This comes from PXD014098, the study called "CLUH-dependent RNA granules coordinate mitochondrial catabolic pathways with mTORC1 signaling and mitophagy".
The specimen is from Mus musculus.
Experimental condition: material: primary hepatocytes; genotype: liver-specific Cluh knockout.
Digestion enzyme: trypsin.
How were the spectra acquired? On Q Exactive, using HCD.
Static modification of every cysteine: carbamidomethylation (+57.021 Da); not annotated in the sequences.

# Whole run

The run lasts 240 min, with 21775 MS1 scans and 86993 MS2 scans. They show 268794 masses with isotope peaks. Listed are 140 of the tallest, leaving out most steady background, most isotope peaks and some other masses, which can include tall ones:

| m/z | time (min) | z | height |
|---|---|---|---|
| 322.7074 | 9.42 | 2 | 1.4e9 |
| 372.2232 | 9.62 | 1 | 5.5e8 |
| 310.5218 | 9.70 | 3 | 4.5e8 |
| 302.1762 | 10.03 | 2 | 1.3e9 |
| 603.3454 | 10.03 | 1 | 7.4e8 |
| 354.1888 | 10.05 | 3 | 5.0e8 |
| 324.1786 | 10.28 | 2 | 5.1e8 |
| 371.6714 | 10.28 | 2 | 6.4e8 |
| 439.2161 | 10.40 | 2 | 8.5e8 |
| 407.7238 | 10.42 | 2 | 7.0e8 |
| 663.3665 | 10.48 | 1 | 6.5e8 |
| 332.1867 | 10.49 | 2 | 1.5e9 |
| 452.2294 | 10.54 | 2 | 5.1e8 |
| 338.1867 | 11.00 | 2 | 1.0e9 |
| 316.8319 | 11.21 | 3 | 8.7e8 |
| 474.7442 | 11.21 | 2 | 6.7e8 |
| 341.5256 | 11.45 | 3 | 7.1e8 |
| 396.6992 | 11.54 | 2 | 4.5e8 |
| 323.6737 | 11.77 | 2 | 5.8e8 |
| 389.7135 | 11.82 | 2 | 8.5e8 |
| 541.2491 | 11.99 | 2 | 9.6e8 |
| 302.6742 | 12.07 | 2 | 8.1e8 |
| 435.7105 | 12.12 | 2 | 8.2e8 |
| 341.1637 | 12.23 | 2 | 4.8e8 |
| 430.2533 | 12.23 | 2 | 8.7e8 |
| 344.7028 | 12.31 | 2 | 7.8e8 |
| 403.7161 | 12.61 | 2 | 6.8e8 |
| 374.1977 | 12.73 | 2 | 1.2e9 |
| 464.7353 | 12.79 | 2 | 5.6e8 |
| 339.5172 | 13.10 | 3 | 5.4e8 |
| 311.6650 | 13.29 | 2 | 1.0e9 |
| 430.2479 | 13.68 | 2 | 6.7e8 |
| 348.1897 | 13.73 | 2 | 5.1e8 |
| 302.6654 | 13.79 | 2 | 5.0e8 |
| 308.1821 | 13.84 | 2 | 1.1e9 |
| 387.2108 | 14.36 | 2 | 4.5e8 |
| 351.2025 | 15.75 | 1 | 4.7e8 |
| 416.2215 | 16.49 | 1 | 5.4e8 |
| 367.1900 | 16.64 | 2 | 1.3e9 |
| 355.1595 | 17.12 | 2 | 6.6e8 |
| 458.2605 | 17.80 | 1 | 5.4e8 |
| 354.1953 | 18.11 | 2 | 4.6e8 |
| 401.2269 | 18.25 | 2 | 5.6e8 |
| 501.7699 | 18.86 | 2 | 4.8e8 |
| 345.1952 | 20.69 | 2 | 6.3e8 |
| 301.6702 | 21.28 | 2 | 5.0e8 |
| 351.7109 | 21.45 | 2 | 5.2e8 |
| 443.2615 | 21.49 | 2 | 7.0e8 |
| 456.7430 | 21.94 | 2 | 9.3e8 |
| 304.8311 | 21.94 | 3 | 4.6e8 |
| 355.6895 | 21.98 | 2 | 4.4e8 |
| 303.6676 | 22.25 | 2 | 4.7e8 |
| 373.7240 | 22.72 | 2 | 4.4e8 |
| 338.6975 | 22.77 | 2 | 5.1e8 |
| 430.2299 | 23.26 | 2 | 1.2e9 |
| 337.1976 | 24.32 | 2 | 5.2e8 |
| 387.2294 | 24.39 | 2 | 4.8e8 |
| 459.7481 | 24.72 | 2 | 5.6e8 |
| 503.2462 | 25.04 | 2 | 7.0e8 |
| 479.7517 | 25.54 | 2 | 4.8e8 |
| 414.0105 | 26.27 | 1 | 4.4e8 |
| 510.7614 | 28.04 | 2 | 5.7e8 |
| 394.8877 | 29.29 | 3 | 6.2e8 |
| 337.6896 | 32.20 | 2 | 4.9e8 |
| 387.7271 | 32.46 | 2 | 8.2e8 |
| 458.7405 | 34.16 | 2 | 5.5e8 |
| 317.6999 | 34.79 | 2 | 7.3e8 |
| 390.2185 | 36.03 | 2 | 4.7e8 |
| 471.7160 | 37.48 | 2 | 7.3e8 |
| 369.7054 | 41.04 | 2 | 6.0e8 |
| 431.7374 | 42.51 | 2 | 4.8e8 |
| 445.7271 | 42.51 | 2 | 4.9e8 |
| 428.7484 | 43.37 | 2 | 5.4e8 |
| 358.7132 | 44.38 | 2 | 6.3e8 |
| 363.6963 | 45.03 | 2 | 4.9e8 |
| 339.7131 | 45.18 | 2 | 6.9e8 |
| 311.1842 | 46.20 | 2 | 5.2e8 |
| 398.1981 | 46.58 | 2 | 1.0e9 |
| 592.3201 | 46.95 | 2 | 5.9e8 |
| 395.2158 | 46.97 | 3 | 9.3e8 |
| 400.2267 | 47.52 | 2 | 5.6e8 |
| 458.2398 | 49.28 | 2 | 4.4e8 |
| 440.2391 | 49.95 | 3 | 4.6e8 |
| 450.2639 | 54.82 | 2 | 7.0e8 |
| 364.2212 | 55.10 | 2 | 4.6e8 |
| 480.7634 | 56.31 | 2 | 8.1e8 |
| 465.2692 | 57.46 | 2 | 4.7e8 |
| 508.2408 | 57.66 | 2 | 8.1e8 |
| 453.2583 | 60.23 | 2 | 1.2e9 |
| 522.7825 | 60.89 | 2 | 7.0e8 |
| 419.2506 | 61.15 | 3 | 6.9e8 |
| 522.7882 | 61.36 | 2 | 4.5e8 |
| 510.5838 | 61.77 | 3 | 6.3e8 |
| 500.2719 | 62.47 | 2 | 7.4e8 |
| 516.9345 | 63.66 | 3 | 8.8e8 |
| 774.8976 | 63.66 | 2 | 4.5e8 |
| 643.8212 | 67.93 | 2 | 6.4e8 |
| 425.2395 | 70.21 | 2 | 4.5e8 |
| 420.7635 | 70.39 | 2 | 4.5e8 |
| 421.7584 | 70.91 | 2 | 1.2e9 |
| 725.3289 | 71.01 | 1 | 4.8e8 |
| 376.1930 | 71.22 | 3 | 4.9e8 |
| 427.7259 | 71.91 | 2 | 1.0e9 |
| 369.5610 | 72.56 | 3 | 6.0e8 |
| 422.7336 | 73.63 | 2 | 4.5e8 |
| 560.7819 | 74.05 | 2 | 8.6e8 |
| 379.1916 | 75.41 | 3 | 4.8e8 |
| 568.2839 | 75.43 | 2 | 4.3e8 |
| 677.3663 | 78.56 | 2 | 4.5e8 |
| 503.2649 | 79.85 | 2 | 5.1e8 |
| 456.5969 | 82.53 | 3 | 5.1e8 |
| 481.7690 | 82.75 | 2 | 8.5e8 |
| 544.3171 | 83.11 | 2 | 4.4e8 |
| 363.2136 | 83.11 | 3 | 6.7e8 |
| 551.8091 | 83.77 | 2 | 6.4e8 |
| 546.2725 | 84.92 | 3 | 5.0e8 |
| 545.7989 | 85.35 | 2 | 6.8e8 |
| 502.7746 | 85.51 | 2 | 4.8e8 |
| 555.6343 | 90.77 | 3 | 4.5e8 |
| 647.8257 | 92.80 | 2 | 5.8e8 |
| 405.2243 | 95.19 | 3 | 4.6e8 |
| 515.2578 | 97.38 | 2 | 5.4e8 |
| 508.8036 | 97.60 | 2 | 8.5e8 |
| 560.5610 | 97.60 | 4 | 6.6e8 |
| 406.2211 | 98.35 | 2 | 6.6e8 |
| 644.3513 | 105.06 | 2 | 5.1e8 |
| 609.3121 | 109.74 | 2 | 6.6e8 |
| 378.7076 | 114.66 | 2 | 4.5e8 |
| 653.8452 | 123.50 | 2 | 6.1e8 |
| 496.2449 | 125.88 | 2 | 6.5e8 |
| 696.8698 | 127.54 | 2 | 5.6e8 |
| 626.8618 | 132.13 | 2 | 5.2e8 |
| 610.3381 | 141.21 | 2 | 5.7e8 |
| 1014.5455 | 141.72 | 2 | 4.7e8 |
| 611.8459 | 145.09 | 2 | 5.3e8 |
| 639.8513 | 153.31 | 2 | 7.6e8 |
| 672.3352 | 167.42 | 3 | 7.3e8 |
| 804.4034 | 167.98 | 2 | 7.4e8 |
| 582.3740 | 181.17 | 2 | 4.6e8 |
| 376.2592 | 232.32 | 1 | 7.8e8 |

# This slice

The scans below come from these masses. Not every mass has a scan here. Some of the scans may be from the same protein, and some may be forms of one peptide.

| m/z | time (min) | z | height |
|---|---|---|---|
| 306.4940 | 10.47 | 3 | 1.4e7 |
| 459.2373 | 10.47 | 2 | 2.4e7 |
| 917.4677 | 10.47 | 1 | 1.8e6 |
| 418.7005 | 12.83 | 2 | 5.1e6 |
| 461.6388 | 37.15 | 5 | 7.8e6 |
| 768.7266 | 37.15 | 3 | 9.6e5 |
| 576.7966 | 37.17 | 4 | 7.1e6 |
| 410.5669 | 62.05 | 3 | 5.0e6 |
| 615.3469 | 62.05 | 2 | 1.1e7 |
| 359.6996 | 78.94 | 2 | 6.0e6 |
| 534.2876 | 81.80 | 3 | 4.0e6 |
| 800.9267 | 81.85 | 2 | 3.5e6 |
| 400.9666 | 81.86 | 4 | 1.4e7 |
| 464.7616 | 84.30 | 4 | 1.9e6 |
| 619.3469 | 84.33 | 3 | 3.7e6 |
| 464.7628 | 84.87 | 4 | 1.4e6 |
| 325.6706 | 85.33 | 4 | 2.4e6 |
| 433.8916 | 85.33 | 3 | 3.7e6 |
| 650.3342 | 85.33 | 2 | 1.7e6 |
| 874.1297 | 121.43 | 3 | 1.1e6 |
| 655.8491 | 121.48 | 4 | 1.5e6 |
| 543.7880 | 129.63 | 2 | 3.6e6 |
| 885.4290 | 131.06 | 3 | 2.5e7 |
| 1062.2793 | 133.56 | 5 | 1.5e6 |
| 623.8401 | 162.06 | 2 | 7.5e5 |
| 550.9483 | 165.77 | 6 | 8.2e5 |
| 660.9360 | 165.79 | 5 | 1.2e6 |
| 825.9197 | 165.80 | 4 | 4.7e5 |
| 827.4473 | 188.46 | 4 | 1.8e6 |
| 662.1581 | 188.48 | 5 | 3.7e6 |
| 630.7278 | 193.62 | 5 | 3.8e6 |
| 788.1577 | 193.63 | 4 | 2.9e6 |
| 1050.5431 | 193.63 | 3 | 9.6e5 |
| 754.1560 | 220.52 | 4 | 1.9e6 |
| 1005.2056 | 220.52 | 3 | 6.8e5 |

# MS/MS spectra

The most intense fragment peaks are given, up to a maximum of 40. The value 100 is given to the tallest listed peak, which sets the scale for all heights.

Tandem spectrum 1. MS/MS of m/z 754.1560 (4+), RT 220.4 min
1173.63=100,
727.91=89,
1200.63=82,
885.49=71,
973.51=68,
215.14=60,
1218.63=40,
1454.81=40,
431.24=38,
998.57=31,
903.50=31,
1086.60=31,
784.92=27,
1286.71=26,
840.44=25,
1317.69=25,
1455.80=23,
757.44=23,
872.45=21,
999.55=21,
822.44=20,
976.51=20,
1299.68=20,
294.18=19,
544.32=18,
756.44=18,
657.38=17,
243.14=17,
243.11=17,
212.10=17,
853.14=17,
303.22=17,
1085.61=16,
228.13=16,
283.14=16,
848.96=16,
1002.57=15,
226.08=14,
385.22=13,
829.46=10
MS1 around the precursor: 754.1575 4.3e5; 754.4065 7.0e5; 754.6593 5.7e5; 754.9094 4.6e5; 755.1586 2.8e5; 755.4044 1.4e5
Ion assignments: 294.18 is y2 +FK, 431.24 is y3 +H, 544.32 is y4 +L, 215.14 is y5+++ +V, 757.44 is y6 +N, 872.45 is y7 +D, 973.51 is y8 +T, 1086.60 is y9 +I, 1173.63 is y10 +S, 1286.71 is y11 +I, 1454.81 is y13 +PA, 727.91 is y13++, 784.92 is y14++ +N, 848.96 is y15++ +Q, 243.14 is b2 +EL, 903.50 is b7, 1218.63 is b10 +LSD, 1317.69 is b11 +V, 840.44 is y15-NH3++, 657.38 is b5-H2O, 756.44 is b6-H2O, 885.49 is b7-H2O, 998.57 is b8-H2O, 999.55 is b8-NH3, 1085.61 is b9-H2O, 1200.63 is b10-H2O, 1299.68 is b11-H2O, 212.10 is internal NP, 228.13 is internal VQ, 243.11 is internal QN, 283.14 is internal NPA, 385.22 is internal RVE
Proposed peptides:
  ELYLRVELSDVQNPAISITDNVLHFK - 0.99
From: Very-long-chain (3R)-3-hydroxyacyl-CoA dehydratase 3 (Hacd3, Q8K2C9)

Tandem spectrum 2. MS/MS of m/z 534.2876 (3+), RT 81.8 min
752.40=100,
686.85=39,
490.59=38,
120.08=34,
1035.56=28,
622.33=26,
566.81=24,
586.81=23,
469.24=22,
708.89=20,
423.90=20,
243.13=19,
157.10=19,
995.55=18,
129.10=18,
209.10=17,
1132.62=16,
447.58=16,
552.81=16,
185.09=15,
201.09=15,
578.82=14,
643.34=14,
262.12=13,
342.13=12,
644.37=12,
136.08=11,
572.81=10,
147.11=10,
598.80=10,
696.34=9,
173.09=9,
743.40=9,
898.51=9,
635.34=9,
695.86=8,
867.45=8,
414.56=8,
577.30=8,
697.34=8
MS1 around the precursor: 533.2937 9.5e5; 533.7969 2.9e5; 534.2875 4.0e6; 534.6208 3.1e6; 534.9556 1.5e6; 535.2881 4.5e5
Ion assignments: 469.24 is y4, 644.37 is y11++, 708.89 is y12++ +E, 752.40 is y13++ +S, 185.09 is b2 +PS, 995.55 is b9, 1132.62 is b10 +H, 566.81 is b10++, 635.34 is b11++ +H, 243.13 is y2-H2O, 578.82 is y10-H2O++, 743.40 is y13-H2O++, 157.10 is a2, 173.09 is internal AE-CO, 201.09 is internal AE, 209.10 is internal HA
Proposed peptides:
  PSELLRAEVHHAEL - 0.90
From: Stromal cell-derived factor 2 (Sdf2, Q9DCT5)

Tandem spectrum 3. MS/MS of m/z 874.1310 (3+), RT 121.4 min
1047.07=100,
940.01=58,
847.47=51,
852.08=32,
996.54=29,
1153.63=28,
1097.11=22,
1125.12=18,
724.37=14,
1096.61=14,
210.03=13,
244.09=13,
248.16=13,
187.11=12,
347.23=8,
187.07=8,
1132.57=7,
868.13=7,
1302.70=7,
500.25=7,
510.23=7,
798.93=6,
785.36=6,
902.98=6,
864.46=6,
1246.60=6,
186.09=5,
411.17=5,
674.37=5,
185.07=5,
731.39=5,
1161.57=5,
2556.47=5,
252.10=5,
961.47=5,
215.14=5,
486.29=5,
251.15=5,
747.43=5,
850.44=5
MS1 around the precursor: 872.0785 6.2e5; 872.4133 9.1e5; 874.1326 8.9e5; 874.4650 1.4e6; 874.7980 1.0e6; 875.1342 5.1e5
Ion assignments: 248.16 is y2 +TK, 347.23 is y3 +V, 747.43 is y7, 798.93 is y14++, 847.47 is y15++ +P, 940.01 is y17++ +GQ, 996.54 is y18++ +L, 1047.07 is y19++ +T, 1096.61 is y20++ +V, 1125.12 is y21++ +G, 1153.63 is y22++ +G, 186.09 is b3 +AGG, 1161.57 is b13, 902.98 is y16-NH3++, 411.17 is b6-H2O, 510.23 is b7-H2O, 724.37 is b9-H2O, 868.13 is precursor-H2O+++, 187.07 is internal GE, 215.14 is internal TL, 244.09 is internal QD, 251.15 is internal HL, 1097.11 is y20++ iso1
Proposed peptides:
  AGGEGGVTLGQPHLSRQDLATLDVTK - 0.99
From: Eukaryotic translation initiation factor 2 subunit 3, X-linked (Eif2s3x, Q9Z0N1)

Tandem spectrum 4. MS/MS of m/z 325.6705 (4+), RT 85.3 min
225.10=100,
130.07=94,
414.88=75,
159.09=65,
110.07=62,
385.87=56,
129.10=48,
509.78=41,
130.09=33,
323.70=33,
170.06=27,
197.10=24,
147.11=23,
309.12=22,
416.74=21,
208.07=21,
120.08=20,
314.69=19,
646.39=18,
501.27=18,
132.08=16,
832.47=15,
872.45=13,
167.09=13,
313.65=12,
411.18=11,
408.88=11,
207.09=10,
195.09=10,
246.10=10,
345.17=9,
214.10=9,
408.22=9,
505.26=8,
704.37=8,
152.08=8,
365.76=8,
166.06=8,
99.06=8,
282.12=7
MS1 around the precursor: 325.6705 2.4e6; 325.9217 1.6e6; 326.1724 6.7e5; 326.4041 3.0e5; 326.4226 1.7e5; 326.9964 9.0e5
Ion assignments: 147.11 is y1 +K, 646.39 is y5, 323.70 is y5++, 832.47 is y6 +W, 416.74 is y6++, 509.78 is y7++ +W, 385.87 is y8+++ +H, 414.88 is y9+++ +S, 282.12 is b3 +GSH, 129.10 is y1-H2O, 130.09 is y1-NH3, 314.69 is y5-H2O++, 408.22 is y6-NH3++, 501.27 is y7-NH3++, 197.10 is internal SH-CO, 207.09 is internal SH-H2O, 225.10 is internal SH, 411.18 is internal SHW, 110.07 is immonium H, 159.09 is immonium W
Proposed peptides:
  GSHWWERLTK - 0.99
From: Very-long-chain (3R)-3-hydroxyacyl-CoA dehydratase 3 (Hacd3, Q8K2C9)

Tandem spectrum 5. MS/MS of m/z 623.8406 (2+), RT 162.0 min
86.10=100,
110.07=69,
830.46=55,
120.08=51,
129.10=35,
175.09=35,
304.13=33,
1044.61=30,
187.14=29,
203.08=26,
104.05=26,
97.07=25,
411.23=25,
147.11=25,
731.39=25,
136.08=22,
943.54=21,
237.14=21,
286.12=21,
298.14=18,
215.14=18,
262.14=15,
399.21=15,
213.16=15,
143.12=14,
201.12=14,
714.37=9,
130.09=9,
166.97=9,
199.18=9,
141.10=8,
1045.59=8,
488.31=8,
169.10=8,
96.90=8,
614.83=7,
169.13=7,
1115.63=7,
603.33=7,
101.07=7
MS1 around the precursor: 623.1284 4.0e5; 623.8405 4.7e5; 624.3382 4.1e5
Ion assignments: 147.11 is y1 +K, 262.14 is y2 +D, 488.31 is y4 +IL, 603.33 is y5 +D, 731.39 is y6 +Q, 830.46 is y7 +V, 943.54 is y8 +L, 1044.61 is y9 +T, 1115.63 is y10 +A, 203.08 is b2 +MA, 304.13 is b3 +T, 129.10 is y1-H2O, 130.09 is y1-NH3, 714.37 is y6-NH3, 286.12 is b3-H2O, 399.21 is b4-H2O, 175.09 is a2, 614.83 is precursor-H2O++, 187.14 is internal TL-CO, 213.16 is internal LV, 215.14 is internal TL, 86.10 is immonium L/I, 101.07 is immonium Q, 104.05 is immonium M
Proposed peptides:
  MATLVQDILDK - 0.99
From: Transferrin receptor protein 2 (Tfr2, Q9JKX3)

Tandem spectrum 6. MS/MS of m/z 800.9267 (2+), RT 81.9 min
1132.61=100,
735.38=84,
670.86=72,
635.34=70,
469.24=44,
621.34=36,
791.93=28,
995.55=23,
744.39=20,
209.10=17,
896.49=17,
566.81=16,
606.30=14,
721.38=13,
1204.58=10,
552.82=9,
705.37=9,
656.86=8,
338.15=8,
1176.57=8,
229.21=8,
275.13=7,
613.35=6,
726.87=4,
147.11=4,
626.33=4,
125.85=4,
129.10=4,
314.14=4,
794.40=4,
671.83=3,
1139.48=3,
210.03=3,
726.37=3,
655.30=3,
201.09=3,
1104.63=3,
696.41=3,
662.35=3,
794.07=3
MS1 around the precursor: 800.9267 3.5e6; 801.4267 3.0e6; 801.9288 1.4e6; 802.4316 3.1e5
The same neutral mass as scan 2, in a different charge state and at about the same time. Shared peaks include that scan's b9, b10, b10++, b11++ and y4.
Ion assignments: 469.24 is y4, 606.30 is y5 +H, 705.37 is y6 +V, 314.14 is b3 +PSE, 696.41 is b6 +LLR, 896.49 is b8 +AE, 995.55 is b9 +V, 1132.61 is b10 +H, 566.81 is b10++, 635.34 is b11++ +H, 670.86 is b12++ +A, 735.38 is b13++ +E, 626.33 is b11-H2O++, 662.35 is b12-NH3++, 726.37 is b13-H2O++, 726.87 is b13-NH3++, 791.93 is precursor-H2O++, 201.09 is internal AE, 209.10 is internal HA, 275.13 is internal HH, 338.15 is internal HAE
Proposed peptides:
  PSELLRAEVHHAEL - 0.99
From: Stromal cell-derived factor 2 (Sdf2, Q9DCT5)

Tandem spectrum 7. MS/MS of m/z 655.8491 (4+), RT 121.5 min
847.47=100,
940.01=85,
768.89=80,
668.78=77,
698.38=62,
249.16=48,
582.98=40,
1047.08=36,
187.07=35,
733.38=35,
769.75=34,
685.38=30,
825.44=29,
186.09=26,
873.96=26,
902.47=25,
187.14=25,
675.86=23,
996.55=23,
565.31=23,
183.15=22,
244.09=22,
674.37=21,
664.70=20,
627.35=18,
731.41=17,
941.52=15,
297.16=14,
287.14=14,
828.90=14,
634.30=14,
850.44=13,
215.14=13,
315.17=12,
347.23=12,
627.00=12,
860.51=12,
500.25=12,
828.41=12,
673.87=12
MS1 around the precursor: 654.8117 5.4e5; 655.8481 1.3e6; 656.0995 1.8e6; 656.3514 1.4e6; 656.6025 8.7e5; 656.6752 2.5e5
Same neutral mass as scan 3, in a different charge state and at about the same time. Recurring here: scan 3's b3, y3, y15++, y17++, y18++ and y19++.
Ion assignments: 347.23 is y3 +VTK, 860.51 is y8, 673.87 is y12++, 847.47 is y15++ +PHL, 565.31 is y15+++, 940.01 is y17++ +GQ, 627.00 is y17+++, 996.55 is y18++ +L, 664.70 is y18+++, 1047.08 is y19++ +T, 698.38 is y19+++, 731.41 is y20+++ +V, 850.44 is y25+++, 186.09 is b3 +AGG, 187.07 is internal GE, 187.14 is internal TL-CO, 215.14 is internal TL, 244.09 is internal QD, 315.17 is internal GGVT
Proposed peptides:
  AGGEGGVTLGQPHLSRQDLATLDVTK - 0.90
From: Eukaryotic translation initiation factor 2 subunit 3, X-linked (Eif2s3x, Q9Z0N1)

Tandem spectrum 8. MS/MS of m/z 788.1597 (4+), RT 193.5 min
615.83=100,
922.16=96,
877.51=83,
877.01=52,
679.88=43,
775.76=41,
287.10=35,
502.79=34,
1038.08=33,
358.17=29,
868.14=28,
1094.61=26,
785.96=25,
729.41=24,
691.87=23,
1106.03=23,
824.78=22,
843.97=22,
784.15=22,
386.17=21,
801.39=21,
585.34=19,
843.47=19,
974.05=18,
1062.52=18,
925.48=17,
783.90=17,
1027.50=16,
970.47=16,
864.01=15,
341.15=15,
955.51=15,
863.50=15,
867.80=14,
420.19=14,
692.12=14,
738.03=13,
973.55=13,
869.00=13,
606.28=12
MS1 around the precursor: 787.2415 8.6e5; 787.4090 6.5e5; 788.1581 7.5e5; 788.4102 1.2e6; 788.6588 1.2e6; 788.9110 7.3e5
Ion assignments: 502.79 is y8++, 615.83 is y10++ +PE, 679.88 is y11++ +K, 729.41 is y12++ +V, 785.96 is y13++ +L, 843.47 is y14++ +D, 973.55 is y16++ +FL, 1038.08 is y17++ +E, 1094.61 is y18++ +L, 775.76 is y19+++ +H, 824.78 is y20+++ +F, 867.80 is y21+++ +E, 922.16 is y22+++ +Y, 287.10 is b3 +GDN, 386.17 is b4 +V, 358.17 is a4, 783.90 is precursor-NH3++++, 784.15 is precursor-NH3++++ iso1, 843.97 is y14++ iso1, 868.14 is y21+++ iso1, 974.05 is y16++ iso1
Proposed peptides:
  GDNVYEFHLEFLDLVKPEPAYRLTQR - 0.99
From: Very-long-chain (3R)-3-hydroxyacyl-CoA dehydratase 3 (Hacd3, Q8K2C9)

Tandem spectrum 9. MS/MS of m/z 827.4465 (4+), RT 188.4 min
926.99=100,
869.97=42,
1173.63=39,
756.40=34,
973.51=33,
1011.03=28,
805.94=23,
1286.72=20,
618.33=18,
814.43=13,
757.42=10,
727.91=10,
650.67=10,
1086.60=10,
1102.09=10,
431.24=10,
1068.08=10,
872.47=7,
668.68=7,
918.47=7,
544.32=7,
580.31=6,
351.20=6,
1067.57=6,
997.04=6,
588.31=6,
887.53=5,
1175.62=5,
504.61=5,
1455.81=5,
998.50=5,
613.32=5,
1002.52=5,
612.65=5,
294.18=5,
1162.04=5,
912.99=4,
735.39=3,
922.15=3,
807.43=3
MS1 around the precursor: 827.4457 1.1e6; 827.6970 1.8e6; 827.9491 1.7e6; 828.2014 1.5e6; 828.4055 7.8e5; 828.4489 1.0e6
Against scan 1, the neutral mass is about 293.16 Da heavier. The peaks in common include that scan's y3, y4, y7, y8, y9, y10, y11 and y13++.
Ion assignments: 294.18 is y2 +FK, 431.24 is y3 +H, 544.32 is y4 +L, 872.47 is y7 +DNV, 973.51 is y8 +T, 1086.60 is y9 +I, 1173.63 is y10 +S, 1286.72 is y11 +I, 727.91 is y13++ +PA, 756.40 is b12++, 504.61 is b12+++, 805.94 is b13++ +V, 869.97 is b14++ +Q, 580.31 is b14+++, 926.99 is b15++ +N, 618.33 is b15+++, 650.67 is b16+++ +P, 1011.03 is b17++ +A, 1067.57 is b18++ +I, 918.47 is b15-NH3++, 1002.52 is b17-NH3++, 1102.09 is b19-H2O++, 1068.08 is b18++ iso1
Proposed peptides:
  HRELYLRVELSDVQNPAISITDNVLHFK - 0.99
From: Very-long-chain (3R)-3-hydroxyacyl-CoA dehydratase 3 (Hacd3, Q8K2C9)

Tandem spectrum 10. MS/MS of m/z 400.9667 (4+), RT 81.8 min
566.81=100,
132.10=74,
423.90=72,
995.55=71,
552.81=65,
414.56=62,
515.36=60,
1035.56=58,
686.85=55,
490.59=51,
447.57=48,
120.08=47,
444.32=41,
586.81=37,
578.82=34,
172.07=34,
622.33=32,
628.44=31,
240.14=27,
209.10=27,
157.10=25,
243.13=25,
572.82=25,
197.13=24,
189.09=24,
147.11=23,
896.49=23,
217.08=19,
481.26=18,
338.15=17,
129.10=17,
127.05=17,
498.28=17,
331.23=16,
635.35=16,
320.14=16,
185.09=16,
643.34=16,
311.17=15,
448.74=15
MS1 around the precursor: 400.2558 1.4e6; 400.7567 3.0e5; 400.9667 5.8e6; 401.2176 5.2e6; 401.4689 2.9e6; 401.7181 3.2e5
The same neutral mass as scan 6, at another charge and at about the same time. Recurring here: that scan's b8, b9 and b10++.
Ion assignments: 132.10 is y1 +L, 185.09 is b2 +PS, 896.49 is b8, 448.74 is b8++, 995.55 is b9 +V, 498.28 is b9++, 566.81 is b10++ +H, 423.90 is b11+++ +H, 447.57 is b12+++ +A, 490.59 is b13+++ +E, 243.13 is y2-H2O, 578.82 is y10-H2O++, 157.10 is a2, 189.09 is internal SE-CO, 209.10 is internal HA, 217.08 is internal SE, 320.14 is internal HAE-H2O, 338.15 is internal HAE
Proposed peptides:
  PSELLRAEVHHAEL - 0.99
From: Stromal cell-derived factor 2 (Sdf2, Q9DCT5)

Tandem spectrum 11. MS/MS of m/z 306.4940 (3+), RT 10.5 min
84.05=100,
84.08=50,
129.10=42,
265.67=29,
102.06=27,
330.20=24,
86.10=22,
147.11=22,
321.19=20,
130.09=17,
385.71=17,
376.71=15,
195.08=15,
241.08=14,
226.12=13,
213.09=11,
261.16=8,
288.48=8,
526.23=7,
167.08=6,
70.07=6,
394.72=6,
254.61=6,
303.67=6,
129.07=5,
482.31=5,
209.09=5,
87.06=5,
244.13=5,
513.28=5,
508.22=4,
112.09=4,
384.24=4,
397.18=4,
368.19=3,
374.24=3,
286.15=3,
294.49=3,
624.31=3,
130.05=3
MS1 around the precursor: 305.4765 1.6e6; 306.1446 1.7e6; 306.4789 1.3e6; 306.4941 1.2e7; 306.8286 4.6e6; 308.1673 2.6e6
Ion assignments: 147.11 is y1 +K, 261.16 is y2 +N, 374.24 is y3 +L, 265.67 is y4++ +R, 330.20 is y5++ +E, 394.72 is y6++ +E, 129.10 is y1-H2O, 130.09 is y1-NH3, 244.13 is y2-NH3, 321.19 is y5-H2O++, 385.71 is y6-H2O++, 241.08 is b2-H2O, 526.23 is b4-H2O, 102.06 is a1, 384.24 is internal RLN, 513.28 is internal ERLN, 84.05 is immonium E-H2O, 84.08 is immonium K-NH3, 86.10 is immonium L/I, 87.06 is immonium N, 112.09 is immonium R-NH3
Proposed peptides:
  EEERLNK - 0.99
From: Very-long-chain (3R)-3-hydroxyacyl-CoA dehydratase 3 (Hacd3, Q8K2C9)

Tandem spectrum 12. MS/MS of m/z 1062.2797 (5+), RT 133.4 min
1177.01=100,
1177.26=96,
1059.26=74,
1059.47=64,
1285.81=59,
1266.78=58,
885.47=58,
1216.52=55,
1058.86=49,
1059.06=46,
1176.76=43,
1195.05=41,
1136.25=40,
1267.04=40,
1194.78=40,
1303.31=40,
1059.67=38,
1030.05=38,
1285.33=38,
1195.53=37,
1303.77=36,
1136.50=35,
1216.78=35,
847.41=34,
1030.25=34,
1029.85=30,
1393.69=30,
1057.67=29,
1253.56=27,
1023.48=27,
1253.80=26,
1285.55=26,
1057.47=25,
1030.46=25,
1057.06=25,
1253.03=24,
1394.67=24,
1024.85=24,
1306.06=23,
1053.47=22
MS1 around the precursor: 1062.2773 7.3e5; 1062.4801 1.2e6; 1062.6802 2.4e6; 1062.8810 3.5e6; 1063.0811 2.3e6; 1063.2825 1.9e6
Ion assignments: none
Proposed peptides: unidentified

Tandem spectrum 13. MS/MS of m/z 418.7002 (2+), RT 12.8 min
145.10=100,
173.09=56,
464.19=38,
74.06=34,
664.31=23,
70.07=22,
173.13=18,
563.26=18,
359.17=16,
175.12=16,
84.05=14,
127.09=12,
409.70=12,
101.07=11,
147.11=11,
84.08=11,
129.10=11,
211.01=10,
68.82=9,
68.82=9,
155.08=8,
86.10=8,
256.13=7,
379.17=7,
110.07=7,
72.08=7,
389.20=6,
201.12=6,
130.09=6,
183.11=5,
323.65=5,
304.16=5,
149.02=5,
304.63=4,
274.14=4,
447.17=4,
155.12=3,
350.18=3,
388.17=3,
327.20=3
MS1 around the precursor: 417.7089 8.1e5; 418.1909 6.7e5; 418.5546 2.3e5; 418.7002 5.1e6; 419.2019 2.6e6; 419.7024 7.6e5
Ion assignments: 175.12 is y1 +R, 304.16 is y2 +E, 464.19 is y3 +C, 563.26 is y4 +V, 664.31 is y5 +T, 173.09 is b2 +TA, 274.14 is b3 +T, 447.17 is y3-NH3, 323.65 is y5-H2O++, 359.17 is y6-H2O++, 155.08 is b2-H2O, 256.13 is b3-H2O, 74.06 is a1, 145.10 is a2, 409.70 is precursor-H2O++, 173.13 is internal TV-CO, 183.11 is internal TV-H2O, 201.12 is internal TV, 72.08 is immonium V, 84.05 is immonium E-H2O
Proposed peptides:
  TATVCER - 0.99
From: Stromal cell-derived factor 2 (Sdf2, Q9DCT5)

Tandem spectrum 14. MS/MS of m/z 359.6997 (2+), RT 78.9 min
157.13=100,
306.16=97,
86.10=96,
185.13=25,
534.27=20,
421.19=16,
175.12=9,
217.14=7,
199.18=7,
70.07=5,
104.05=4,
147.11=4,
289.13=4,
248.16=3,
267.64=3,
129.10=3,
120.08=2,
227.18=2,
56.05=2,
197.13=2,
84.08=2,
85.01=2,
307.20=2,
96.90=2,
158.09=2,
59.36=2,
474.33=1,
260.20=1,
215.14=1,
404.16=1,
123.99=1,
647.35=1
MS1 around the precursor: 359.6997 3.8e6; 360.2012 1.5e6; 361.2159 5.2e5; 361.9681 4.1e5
Ion assignments: none
Proposed peptides: no reliable match

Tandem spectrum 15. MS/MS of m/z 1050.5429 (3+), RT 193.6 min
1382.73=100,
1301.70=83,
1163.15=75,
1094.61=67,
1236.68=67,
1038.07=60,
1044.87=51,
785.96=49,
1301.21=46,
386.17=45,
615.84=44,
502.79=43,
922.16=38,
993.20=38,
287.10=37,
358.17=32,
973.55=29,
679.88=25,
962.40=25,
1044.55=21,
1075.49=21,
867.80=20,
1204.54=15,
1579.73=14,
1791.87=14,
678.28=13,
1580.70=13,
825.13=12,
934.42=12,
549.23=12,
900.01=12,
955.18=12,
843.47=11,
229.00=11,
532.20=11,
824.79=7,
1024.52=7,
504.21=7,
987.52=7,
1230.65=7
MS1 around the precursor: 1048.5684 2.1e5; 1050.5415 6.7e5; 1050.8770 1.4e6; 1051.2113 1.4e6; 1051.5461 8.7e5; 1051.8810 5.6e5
The same neutral mass as scan 8, at another charge and at about the same time. Shared peaks include that scan's y8++, y10++, y11++, y13++, y14++, y16++, y17++ and y18++.
Ion assignments: 502.79 is y8++, 1230.65 is y10 +PE, 615.84 is y10++, 679.88 is y11++ +K, 785.96 is y13++ +LV, 843.47 is y14++ +D, 900.01 is y15++ +L, 973.55 is y16++ +F, 1038.07 is y17++ +E, 1094.61 is y18++ +L, 1163.15 is y19++ +H, 1236.68 is y20++ +F, 1301.21 is y21++ +E, 1382.73 is y22++ +Y, 955.18 is y23+++ +V, 993.20 is y24+++ +N, 287.10 is b3 +GDN, 386.17 is b4 +V, 549.23 is b5 +Y, 678.28 is b6 +E, 962.40 is b8 +FH, 1075.49 is b9 +L, 1204.54 is b10 +E, 1579.73 is b13 +FLD, 1791.87 is b15 +LV, 532.20 is b5-NH3, 358.17 is a4, 1044.55 is precursor-H2O+++, 1044.87 is precursor-NH3+++, 1301.70 is y21++ iso1
Proposed peptides:
  GDNVYEFHLEFLDLVKPEPAYRLTQR - 0.99
From: Very-long-chain (3R)-3-hydroxyacyl-CoA dehydratase 3 (Hacd3, Q8K2C9)

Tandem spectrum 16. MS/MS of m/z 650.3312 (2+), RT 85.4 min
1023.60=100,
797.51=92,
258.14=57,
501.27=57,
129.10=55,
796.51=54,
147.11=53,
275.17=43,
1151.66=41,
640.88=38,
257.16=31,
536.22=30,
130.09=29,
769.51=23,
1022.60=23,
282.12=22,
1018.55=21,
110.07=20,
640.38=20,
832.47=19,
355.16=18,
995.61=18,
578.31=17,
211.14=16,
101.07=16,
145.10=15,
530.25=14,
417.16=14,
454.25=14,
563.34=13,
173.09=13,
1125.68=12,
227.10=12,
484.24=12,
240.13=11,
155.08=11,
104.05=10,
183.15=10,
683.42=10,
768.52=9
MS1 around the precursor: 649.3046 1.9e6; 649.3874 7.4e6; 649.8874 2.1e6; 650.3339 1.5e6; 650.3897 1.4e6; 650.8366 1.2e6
The same neutral mass as scan 4, at another charge and at about the same time. The peaks in common include scan 4's b3, y1 and y6.
Ion assignments: 147.11 is y1 +K, 832.47 is y6, 1018.55 is y7 +W, 578.31 is y8++ +H, 282.12 is b3 +GSH, 129.10 is y1-H2O, 130.09 is y1-NH3, 501.27 is y7-NH3++, 110.07 is immonium H
Proposed peptides:
  GSHWWERLTK - 0.90
From: Very-long-chain (3R)-3-hydroxyacyl-CoA dehydratase 3 (Hacd3, Q8K2C9)

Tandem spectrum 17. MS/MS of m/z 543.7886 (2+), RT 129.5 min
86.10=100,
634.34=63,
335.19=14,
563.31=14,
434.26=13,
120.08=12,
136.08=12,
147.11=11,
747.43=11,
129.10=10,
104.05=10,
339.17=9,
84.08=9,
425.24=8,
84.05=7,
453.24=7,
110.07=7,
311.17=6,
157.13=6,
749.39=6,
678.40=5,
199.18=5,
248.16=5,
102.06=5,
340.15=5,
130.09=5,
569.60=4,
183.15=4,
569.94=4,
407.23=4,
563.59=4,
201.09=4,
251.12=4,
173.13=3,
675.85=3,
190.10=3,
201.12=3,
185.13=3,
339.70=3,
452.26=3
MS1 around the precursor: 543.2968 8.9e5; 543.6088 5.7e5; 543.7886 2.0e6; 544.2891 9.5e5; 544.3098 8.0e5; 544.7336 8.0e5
Ion assignments: 147.11 is y1 +K, 248.16 is y2 +T, 747.43 is y7, 340.15 is b3 +(pyro)-QDL, 129.10 is y1-H2O, 130.09 is y1-NH3, 84.05 is a1, 84.08 is immonium K-NH3, 86.10 is immonium L/I
Proposed peptides:
  (pyro)-QDLATLDVTK - 0.30
From: Eukaryotic translation initiation factor 2 subunit 3, X-linked (Eif2s3x, Q9Z0N1) (or a close relative), if the peptide is right

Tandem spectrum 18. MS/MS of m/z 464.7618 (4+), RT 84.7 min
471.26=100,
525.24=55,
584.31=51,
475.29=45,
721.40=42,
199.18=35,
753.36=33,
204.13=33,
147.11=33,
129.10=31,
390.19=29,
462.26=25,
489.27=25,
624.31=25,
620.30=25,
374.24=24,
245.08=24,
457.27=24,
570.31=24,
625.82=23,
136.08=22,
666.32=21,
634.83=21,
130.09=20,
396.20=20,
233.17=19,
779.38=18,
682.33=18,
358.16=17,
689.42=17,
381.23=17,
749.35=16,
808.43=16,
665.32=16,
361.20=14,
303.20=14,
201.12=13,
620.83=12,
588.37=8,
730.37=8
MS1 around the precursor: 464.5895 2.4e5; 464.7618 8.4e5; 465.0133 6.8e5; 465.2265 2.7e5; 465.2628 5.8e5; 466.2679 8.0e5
Ion assignments: 147.11 is y1 +K, 374.24 is y3 +NL, 475.29 is y4 +T, 588.37 is y5 +L, 689.42 is y6 +T, 471.26 is b8++, 584.31 is b10++ +PE, 634.83 is b11++ +T, 129.10 is y1-H2O, 130.09 is y1-NH3, 462.26 is b8-H2O++, 625.82 is b11-H2O++
Proposed peptides:
  LRLEREGSPETLTNLK - 0.90
From: Very-long-chain (3R)-3-hydroxyacyl-CoA dehydratase 3 (Hacd3, Q8K2C9)

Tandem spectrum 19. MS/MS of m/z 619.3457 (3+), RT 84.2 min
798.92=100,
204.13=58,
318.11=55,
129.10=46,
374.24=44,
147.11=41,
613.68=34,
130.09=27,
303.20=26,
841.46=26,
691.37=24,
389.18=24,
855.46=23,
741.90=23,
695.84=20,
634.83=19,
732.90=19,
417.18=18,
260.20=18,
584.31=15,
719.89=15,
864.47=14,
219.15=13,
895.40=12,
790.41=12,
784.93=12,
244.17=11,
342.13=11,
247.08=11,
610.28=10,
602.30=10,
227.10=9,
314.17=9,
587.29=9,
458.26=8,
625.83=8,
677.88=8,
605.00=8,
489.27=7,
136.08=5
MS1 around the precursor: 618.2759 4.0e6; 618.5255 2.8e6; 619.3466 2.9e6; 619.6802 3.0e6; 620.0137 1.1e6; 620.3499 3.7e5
The same neutral mass as scan 18, at another charge and at about the same time. Shared peaks include that scan's b10++, b11++, y1 and y3.
Ion assignments: 147.11 is y1 +K, 260.20 is y2 +L, 374.24 is y3 +N, 458.26 is y8++, 584.31 is b10++, 634.83 is b11++ +T, 691.37 is b12++ +L, 741.90 is b13++ +T, 798.92 is b14++ +N, 855.46 is b15++ +L, 129.10 is y1-H2O, 130.09 is y1-NH3, 784.93 is y14-H2O++, 625.83 is b11-H2O++, 732.90 is b13-H2O++, 790.41 is b14-NH3++, 613.68 is precursor-NH3+++, 227.10 is internal PE
Proposed peptides:
  LRLEREGSPETLTNLK - 0.90
From: Very-long-chain (3R)-3-hydroxyacyl-CoA dehydratase 3 (Hacd3, Q8K2C9)

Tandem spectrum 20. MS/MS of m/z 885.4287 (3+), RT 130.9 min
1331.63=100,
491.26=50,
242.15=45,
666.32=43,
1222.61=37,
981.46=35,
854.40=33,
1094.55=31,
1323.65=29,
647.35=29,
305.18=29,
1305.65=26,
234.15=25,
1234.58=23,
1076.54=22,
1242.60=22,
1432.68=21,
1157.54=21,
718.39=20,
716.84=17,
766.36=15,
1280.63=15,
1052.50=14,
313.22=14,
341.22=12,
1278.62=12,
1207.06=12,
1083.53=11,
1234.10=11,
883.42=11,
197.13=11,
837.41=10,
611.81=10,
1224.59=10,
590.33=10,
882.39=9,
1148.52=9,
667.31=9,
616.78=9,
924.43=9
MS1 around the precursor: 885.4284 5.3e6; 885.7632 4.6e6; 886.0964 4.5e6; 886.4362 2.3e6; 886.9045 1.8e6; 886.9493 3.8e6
Ion assignments: none
Proposed peptides: no confident match

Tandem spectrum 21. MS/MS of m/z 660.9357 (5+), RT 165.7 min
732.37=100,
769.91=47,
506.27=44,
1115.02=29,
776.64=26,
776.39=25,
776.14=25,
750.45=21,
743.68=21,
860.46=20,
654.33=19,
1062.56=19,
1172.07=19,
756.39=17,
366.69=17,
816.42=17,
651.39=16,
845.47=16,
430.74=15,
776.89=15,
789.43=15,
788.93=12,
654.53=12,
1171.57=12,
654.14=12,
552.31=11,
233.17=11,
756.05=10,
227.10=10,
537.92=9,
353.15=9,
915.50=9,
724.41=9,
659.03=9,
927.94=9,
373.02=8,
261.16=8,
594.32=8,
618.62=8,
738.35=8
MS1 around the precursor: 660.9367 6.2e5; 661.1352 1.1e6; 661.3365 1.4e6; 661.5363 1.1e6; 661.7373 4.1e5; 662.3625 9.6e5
Ion assignments: 506.27 is y4, 732.37 is y6 +PE, 366.69 is y6++, 860.46 is y7 +K, 430.74 is y7++, 594.32 is y10++ +DLV, 724.41 is y12++ +FL, 788.93 is y13++ +E, 845.47 is y14++ +L, 756.05 is y18+++, 537.92 is b15+++, 618.62 is b17+++ +LE, 1115.02 is b20++ +FLD, 743.68 is b20+++, 1171.57 is b21++ +L, 227.10 is internal PE, 233.17 is internal FL-CO, 261.16 is internal FL, 756.39 is y18+++ iso1, 789.43 is y13++ iso1, 1172.07 is b21++ iso1
Proposed peptides:
  AQGHGAKGDNVYEFHLEFLDLVKPEPAYR - 0.90
From: Very-long-chain (3R)-3-hydroxyacyl-CoA dehydratase 3 (Hacd3, Q8K2C9)

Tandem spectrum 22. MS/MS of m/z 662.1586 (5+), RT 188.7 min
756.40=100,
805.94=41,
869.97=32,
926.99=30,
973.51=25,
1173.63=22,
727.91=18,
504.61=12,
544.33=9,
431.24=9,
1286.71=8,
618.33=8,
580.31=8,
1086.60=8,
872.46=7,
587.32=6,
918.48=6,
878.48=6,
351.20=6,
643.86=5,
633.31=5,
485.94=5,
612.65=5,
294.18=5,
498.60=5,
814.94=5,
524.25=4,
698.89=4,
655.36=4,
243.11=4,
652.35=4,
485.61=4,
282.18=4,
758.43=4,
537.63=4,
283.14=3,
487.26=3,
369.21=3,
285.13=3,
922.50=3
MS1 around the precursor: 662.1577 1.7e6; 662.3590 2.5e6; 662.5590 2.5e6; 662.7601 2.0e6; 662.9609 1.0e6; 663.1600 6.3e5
Same neutral mass as scan 9, in a different charge state and at about the same time. The peaks in common include scan 9's y3, y4, y7, y8, y9, y10, y11 and y13++.
Ion assignments: 294.18 is y2 +FK, 431.24 is y3 +H, 544.33 is y4 +L, 872.46 is y7 +DNV, 973.51 is y8 +T, 487.26 is y8++, 1086.60 is y9 +I, 1173.63 is y10 +S, 587.32 is y10++, 1286.71 is y11 +I, 643.86 is y11++, 727.91 is y13++ +PA, 485.61 is y13+++, 698.89 is b11++, 756.40 is b12++ +D, 504.61 is b12+++, 805.94 is b13++ +V, 537.63 is b13+++, 869.97 is b14++ +Q, 580.31 is b14+++, 926.99 is b15++ +N, 618.33 is b15+++, 918.48 is b15-NH3++, 243.11 is internal QN, 282.18 is internal PAI, 283.14 is internal NPA, 285.13 is internal HF, 369.21 is internal PAIS, 485.94 is y13+++ iso1
Proposed peptides:
  HRELYLRVELSDVQNPAISITDNVLHFK - 0.99
From: Very-long-chain (3R)-3-hydroxyacyl-CoA dehydratase 3 (Hacd3, Q8K2C9)

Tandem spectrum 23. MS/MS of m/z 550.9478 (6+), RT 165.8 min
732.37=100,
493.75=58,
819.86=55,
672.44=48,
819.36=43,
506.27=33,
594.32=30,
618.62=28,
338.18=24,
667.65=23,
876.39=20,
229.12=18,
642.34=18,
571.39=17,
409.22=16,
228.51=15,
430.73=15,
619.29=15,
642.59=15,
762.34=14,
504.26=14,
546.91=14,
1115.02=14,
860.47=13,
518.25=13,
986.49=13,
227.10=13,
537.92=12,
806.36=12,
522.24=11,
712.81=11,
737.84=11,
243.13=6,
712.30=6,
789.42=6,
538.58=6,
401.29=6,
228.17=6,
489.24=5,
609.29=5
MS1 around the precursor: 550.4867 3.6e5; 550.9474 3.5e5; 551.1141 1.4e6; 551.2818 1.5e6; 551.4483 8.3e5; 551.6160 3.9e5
Same neutral mass as scan 21, in a different charge state and at about the same time. Recurring here: that scan's b15+++, b17+++, b20++, y4, y6, y7, y7++ and y10++.
Ion assignments: 338.18 is y2 +YR, 409.22 is y3 +A, 506.27 is y4 +P, 732.37 is y6 +PE, 860.47 is y7 +K, 430.73 is y7++, 594.32 is y10++ +DLV, 522.24 is b6, 518.25 is b11++, 737.84 is b14++ +YEF, 806.36 is b15++ +H, 537.92 is b15+++, 618.62 is b17+++ +LE, 667.65 is b18+++ +F, 1115.02 is b20++ +LD, 489.24 is y4-NH3, 227.10 is internal PE, 228.17 is internal VK, 229.12 is internal LD, 243.13 is internal LE
Proposed peptides:
  AQGHGAKGDNVYEFHLEFLDLVKPEPAYR - 0.90
From: Very-long-chain (3R)-3-hydroxyacyl-CoA dehydratase 3 (Hacd3, Q8K2C9)

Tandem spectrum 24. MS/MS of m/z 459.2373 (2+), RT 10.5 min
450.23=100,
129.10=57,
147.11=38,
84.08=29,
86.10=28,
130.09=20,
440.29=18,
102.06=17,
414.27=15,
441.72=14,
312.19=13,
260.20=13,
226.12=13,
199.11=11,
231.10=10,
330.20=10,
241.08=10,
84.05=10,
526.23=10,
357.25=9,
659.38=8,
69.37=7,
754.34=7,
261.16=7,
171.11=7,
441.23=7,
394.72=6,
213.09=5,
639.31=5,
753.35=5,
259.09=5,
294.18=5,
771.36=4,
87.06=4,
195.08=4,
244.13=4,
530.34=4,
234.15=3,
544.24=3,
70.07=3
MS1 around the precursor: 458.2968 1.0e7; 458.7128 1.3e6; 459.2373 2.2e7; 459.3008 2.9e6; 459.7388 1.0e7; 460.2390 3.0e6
The same neutral mass as scan 11, at another charge and at about the same time. Shared peaks include that scan's y1, y2, y5++ and y6++.
Ion assignments: 147.11 is y1 +K, 261.16 is y2 +N, 530.34 is y4 +RL, 659.38 is y5 +E, 330.20 is y5++, 394.72 is y6++ +E, 259.09 is b2 +EE, 544.24 is b4 +ER, 771.36 is b6 +LN, 129.10 is y1-H2O, 130.09 is y1-NH3, 244.13 is y2-NH3, 241.08 is b2-H2O, 526.23 is b4-H2O, 639.31 is b5-H2O, 753.35 is b6-H2O, 754.34 is b6-NH3, 102.06 is a1, 231.10 is a2, 450.23 is precursor-H2O++, 84.05 is immonium E-H2O, 84.08 is immonium K-NH3, 86.10 is immonium L/I, 87.06 is immonium N
Proposed peptides:
  EEERLNK - 0.99
From: Very-long-chain (3R)-3-hydroxyacyl-CoA dehydratase 3 (Hacd3, Q8K2C9)

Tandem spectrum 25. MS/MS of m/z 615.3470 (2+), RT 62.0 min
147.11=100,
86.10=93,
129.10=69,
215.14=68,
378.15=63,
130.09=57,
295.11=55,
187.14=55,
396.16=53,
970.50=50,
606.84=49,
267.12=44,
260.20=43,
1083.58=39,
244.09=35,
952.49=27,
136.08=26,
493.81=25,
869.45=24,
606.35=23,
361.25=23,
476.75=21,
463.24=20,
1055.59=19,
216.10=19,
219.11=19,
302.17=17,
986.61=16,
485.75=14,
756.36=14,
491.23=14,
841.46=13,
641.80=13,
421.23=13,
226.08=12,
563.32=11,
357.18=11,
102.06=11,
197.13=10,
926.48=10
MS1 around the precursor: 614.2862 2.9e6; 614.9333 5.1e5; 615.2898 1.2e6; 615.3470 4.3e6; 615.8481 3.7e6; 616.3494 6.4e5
Ion assignments: 147.11 is y1 +K, 260.20 is y2 +I, 361.25 is y3 +T, 986.61 is y8, 493.81 is y8++, 244.09 is b2 +NE, 357.18 is b3 +L, 756.36 is b6 +ERN, 869.45 is b7 +I, 970.50 is b8 +T, 485.75 is b8++, 1083.58 is b9 +I, 129.10 is y1-H2O, 130.09 is y1-NH3, 226.08 is b2-H2O, 952.49 is b8-H2O, 476.75 is b8-H2O++, 216.10 is a2, 841.46 is a7, 1055.59 is a9, 606.35 is precursor-H2O++, 606.84 is precursor-NH3++, 187.14 is internal IT-CO, 197.13 is internal IT-H2O, 215.14 is internal IT, 86.10 is immonium L/I, 102.06 is immonium E
Proposed peptides:
  NELERNITIK - 0.99
From: Eukaryotic translation initiation factor 2 subunit 3, X-linked (Eif2s3x, Q9Z0N1) (or a close relative)

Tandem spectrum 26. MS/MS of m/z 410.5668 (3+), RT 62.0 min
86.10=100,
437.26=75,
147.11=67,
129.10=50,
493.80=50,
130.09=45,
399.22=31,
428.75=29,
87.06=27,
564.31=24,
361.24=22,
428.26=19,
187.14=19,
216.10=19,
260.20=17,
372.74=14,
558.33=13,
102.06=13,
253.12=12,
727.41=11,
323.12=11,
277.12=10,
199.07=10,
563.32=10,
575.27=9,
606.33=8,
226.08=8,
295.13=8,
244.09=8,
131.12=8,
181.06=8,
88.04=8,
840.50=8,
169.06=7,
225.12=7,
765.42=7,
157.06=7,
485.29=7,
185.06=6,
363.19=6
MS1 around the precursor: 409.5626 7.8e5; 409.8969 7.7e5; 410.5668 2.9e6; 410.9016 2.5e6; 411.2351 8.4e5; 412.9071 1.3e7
Same neutral mass as scan 25, at another charge and at about the same time. Shared peaks include that scan's b2, y1, y2, y3 and y8++.
Ion assignments: 147.11 is y1 +K, 260.20 is y2 +I, 361.24 is y3 +T, 372.74 is y6++ +RNI, 437.26 is y7++ +E, 493.80 is y8++ +L, 558.33 is y9++ +E, 244.09 is b2 +NE, 129.10 is y1-H2O, 130.09 is y1-NH3, 428.26 is y7-H2O++, 428.75 is y7-NH3++, 485.29 is y8-NH3++, 226.08 is b2-H2O, 87.06 is a1, 216.10 is a2, 86.10 is immonium L/I, 102.06 is immonium E
Proposed peptides:
  NELERNITIK - 0.99
From: Eukaryotic translation initiation factor 2 subunit 3, X-linked (Eif2s3x, Q9Z0N1) (or a close relative)

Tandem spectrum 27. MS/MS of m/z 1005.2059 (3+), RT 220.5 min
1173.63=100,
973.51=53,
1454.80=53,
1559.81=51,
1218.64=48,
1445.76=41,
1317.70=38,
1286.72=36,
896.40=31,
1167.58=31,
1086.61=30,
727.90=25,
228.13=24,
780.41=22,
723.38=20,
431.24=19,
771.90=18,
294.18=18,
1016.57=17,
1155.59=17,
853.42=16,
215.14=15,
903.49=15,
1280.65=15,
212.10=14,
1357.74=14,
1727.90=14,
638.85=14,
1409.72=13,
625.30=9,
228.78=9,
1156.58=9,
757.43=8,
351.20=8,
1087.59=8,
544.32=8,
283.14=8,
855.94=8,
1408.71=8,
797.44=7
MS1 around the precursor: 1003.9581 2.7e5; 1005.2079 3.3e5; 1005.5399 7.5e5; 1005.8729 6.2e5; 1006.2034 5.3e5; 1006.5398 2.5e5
The same neutral mass as scan 1, in a different charge state and at about the same time. The peaks in common include that scan's y4, y6, y8, y9, y10, y11, y13 and y13++.
Ion assignments: 294.18 is y2 +FK, 431.24 is y3 +H, 544.32 is y4 +L, 757.43 is y6 +NV, 973.51 is y8 +TD, 1086.61 is y9 +I, 1173.63 is y10 +S, 1286.72 is y11 +I, 1357.74 is y12 +A, 1454.80 is y13 +P, 727.90 is y13++, 903.49 is b7, 1016.57 is b8 +L, 1218.64 is b10 +SD, 1317.70 is b11 +V, 1445.76 is b12 +Q, 723.38 is b12++, 1559.81 is b13 +N, 780.41 is b13++, 1727.90 is b15 +PA, 1156.58 is y10-NH3, 771.90 is b13-NH3++, 855.94 is b15-NH3++, 215.14 is a2, 212.10 is internal NP, 283.14 is internal NPA
Proposed peptides:
  ELYLRVELSDVQNPAISITDNVLHFK - 0.99
From: Very-long-chain (3R)-3-hydroxyacyl-CoA dehydratase 3 (Hacd3, Q8K2C9)
Probably mixed in: NLDQEQLSQVLDAMFEK (2+), giving 228.13 is b2, 625.30 is y5, 853.42 is y7, 1167.58 is y10, 1280.65 is y11, 1408.71 is y12

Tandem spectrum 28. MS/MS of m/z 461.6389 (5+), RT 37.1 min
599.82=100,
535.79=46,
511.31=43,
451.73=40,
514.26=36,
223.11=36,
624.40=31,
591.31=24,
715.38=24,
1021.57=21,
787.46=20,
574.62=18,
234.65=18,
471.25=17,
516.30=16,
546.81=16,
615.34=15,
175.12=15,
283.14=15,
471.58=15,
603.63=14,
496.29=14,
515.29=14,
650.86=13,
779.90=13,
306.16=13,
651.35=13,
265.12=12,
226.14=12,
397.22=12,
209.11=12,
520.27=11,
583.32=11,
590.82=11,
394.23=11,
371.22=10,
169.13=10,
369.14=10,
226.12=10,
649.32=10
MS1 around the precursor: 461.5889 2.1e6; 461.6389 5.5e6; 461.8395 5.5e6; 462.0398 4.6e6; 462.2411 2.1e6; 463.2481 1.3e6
Ion assignments: 511.31 is y4, 624.40 is y5 +I, 787.46 is y6 +Y, 394.23 is y6++, 1021.57 is y8 +PH, 546.81 is y9++ +A, 615.34 is y10++ +H, 650.86 is y11++ +A, 715.38 is y12++ +E, 779.90 is y13++ +E, 520.27 is y13+++, 574.62 is y14+++ +Y, 603.63 is y15+++ +S, 397.22 is b4, 496.29 is b5 +V, 583.32 is b6 +S, 283.14 is b3-NH3
Proposed peptides:
  GNKPVSYEEAHAPHYIAHRK - 0.99
From: Small ribosomal subunit protein uS3m (Mrps24, Q9CQV5)

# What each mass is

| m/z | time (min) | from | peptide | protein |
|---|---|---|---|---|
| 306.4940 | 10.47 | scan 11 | EEERLNK | Hacd3 |
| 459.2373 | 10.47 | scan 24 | EEERLNK | Hacd3 |
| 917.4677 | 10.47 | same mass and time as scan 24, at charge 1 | EEERLNK | Hacd3 |
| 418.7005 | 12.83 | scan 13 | TATVCER | Sdf2 |
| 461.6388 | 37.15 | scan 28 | GNKPVSYEEAHAPHYIAHRK | Mrps24 |
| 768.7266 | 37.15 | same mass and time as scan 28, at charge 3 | GNKPVSYEEAHAPHYIAHRK | Mrps24 |
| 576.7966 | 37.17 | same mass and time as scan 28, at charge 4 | GNKPVSYEEAHAPHYIAHRK | Mrps24 |
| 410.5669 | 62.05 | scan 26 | NELERNITIK | Eif2s3x (or a close relative) |
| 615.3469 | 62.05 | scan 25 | NELERNITIK | Eif2s3x (or a close relative) |
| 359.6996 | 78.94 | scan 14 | no label | - |
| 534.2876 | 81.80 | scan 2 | PSELLRAEVHHAEL | Sdf2 |
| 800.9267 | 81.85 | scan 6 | PSELLRAEVHHAEL | Sdf2 |
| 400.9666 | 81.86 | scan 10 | PSELLRAEVHHAEL | Sdf2 |
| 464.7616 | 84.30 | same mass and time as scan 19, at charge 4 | LRLEREGSPETLTNLK | Hacd3 |
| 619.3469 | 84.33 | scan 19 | LRLEREGSPETLTNLK | Hacd3 |
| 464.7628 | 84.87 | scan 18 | LRLEREGSPETLTNLK | Hacd3 |
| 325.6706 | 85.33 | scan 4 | GSHWWERLTK | Hacd3 |
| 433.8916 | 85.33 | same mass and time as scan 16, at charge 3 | GSHWWERLTK | Hacd3 |
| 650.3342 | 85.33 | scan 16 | GSHWWERLTK | Hacd3 |
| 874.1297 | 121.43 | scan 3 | AGGEGGVTLGQPHLSRQDLATLDVTK | Eif2s3x |
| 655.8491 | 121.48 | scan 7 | AGGEGGVTLGQPHLSRQDLATLDVTK | Eif2s3x |
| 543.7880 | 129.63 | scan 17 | (pyro)-QDLATLDVTK (only a guess) | Eif2s3x (or a close relative), if the peptide is right |
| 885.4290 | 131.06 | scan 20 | no label | - |
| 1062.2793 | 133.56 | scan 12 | no label | - |
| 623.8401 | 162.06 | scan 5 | MATLVQDILDK | Tfr2 |
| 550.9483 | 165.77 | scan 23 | AQGHGAKGDNVYEFHLEFLDLVKPEPAYR | Hacd3 |
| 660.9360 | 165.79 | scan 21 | AQGHGAKGDNVYEFHLEFLDLVKPEPAYR | Hacd3 |
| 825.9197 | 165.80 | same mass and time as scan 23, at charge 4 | AQGHGAKGDNVYEFHLEFLDLVKPEPAYR | Hacd3 |
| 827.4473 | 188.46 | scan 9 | HRELYLRVELSDVQNPAISITDNVLHFK | Hacd3 |
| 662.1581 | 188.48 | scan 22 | HRELYLRVELSDVQNPAISITDNVLHFK | Hacd3 |
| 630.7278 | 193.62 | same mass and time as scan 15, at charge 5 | GDNVYEFHLEFLDLVKPEPAYRLTQR | Hacd3 |
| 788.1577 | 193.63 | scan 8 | GDNVYEFHLEFLDLVKPEPAYRLTQR | Hacd3 |
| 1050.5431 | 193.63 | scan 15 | GDNVYEFHLEFLDLVKPEPAYRLTQR | Hacd3 |
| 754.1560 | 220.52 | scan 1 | ELYLRVELSDVQNPAISITDNVLHFK | Hacd3 |
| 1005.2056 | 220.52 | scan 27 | ELYLRVELSDVQNPAISITDNVLHFK | Hacd3 |

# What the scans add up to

- Scans 1, 4, 8, 9, 11, 15, 16, 18, 19, 21, 22, 23, 24 and 27: 7 peptides of Very-long-chain (3R)-3-hydroxyacyl-CoA dehydratase 3 (Hacd3, Q8K2C9). These scans cover residues 16-76, 86-95 and 124-146 of its 362 residues.
- Scans 2, 6, 10 and 13: 2 peptides of Stromal cell-derived factor 2 (Sdf2, Q9DCT5). These scans cover residues 76-82 and 198-211 of its 211 residues.
- Scans 3, 7, 25 and 26: 2 peptides of Eukaryotic translation initiation factor 2 subunit 3, X-linked (Eif2s3x, Q9Z0N1). These scans cover residues 2-27 and 71-80 of its 472 residues. 1 of the peptides could also come from a close relative. Scan 17 may belong here too.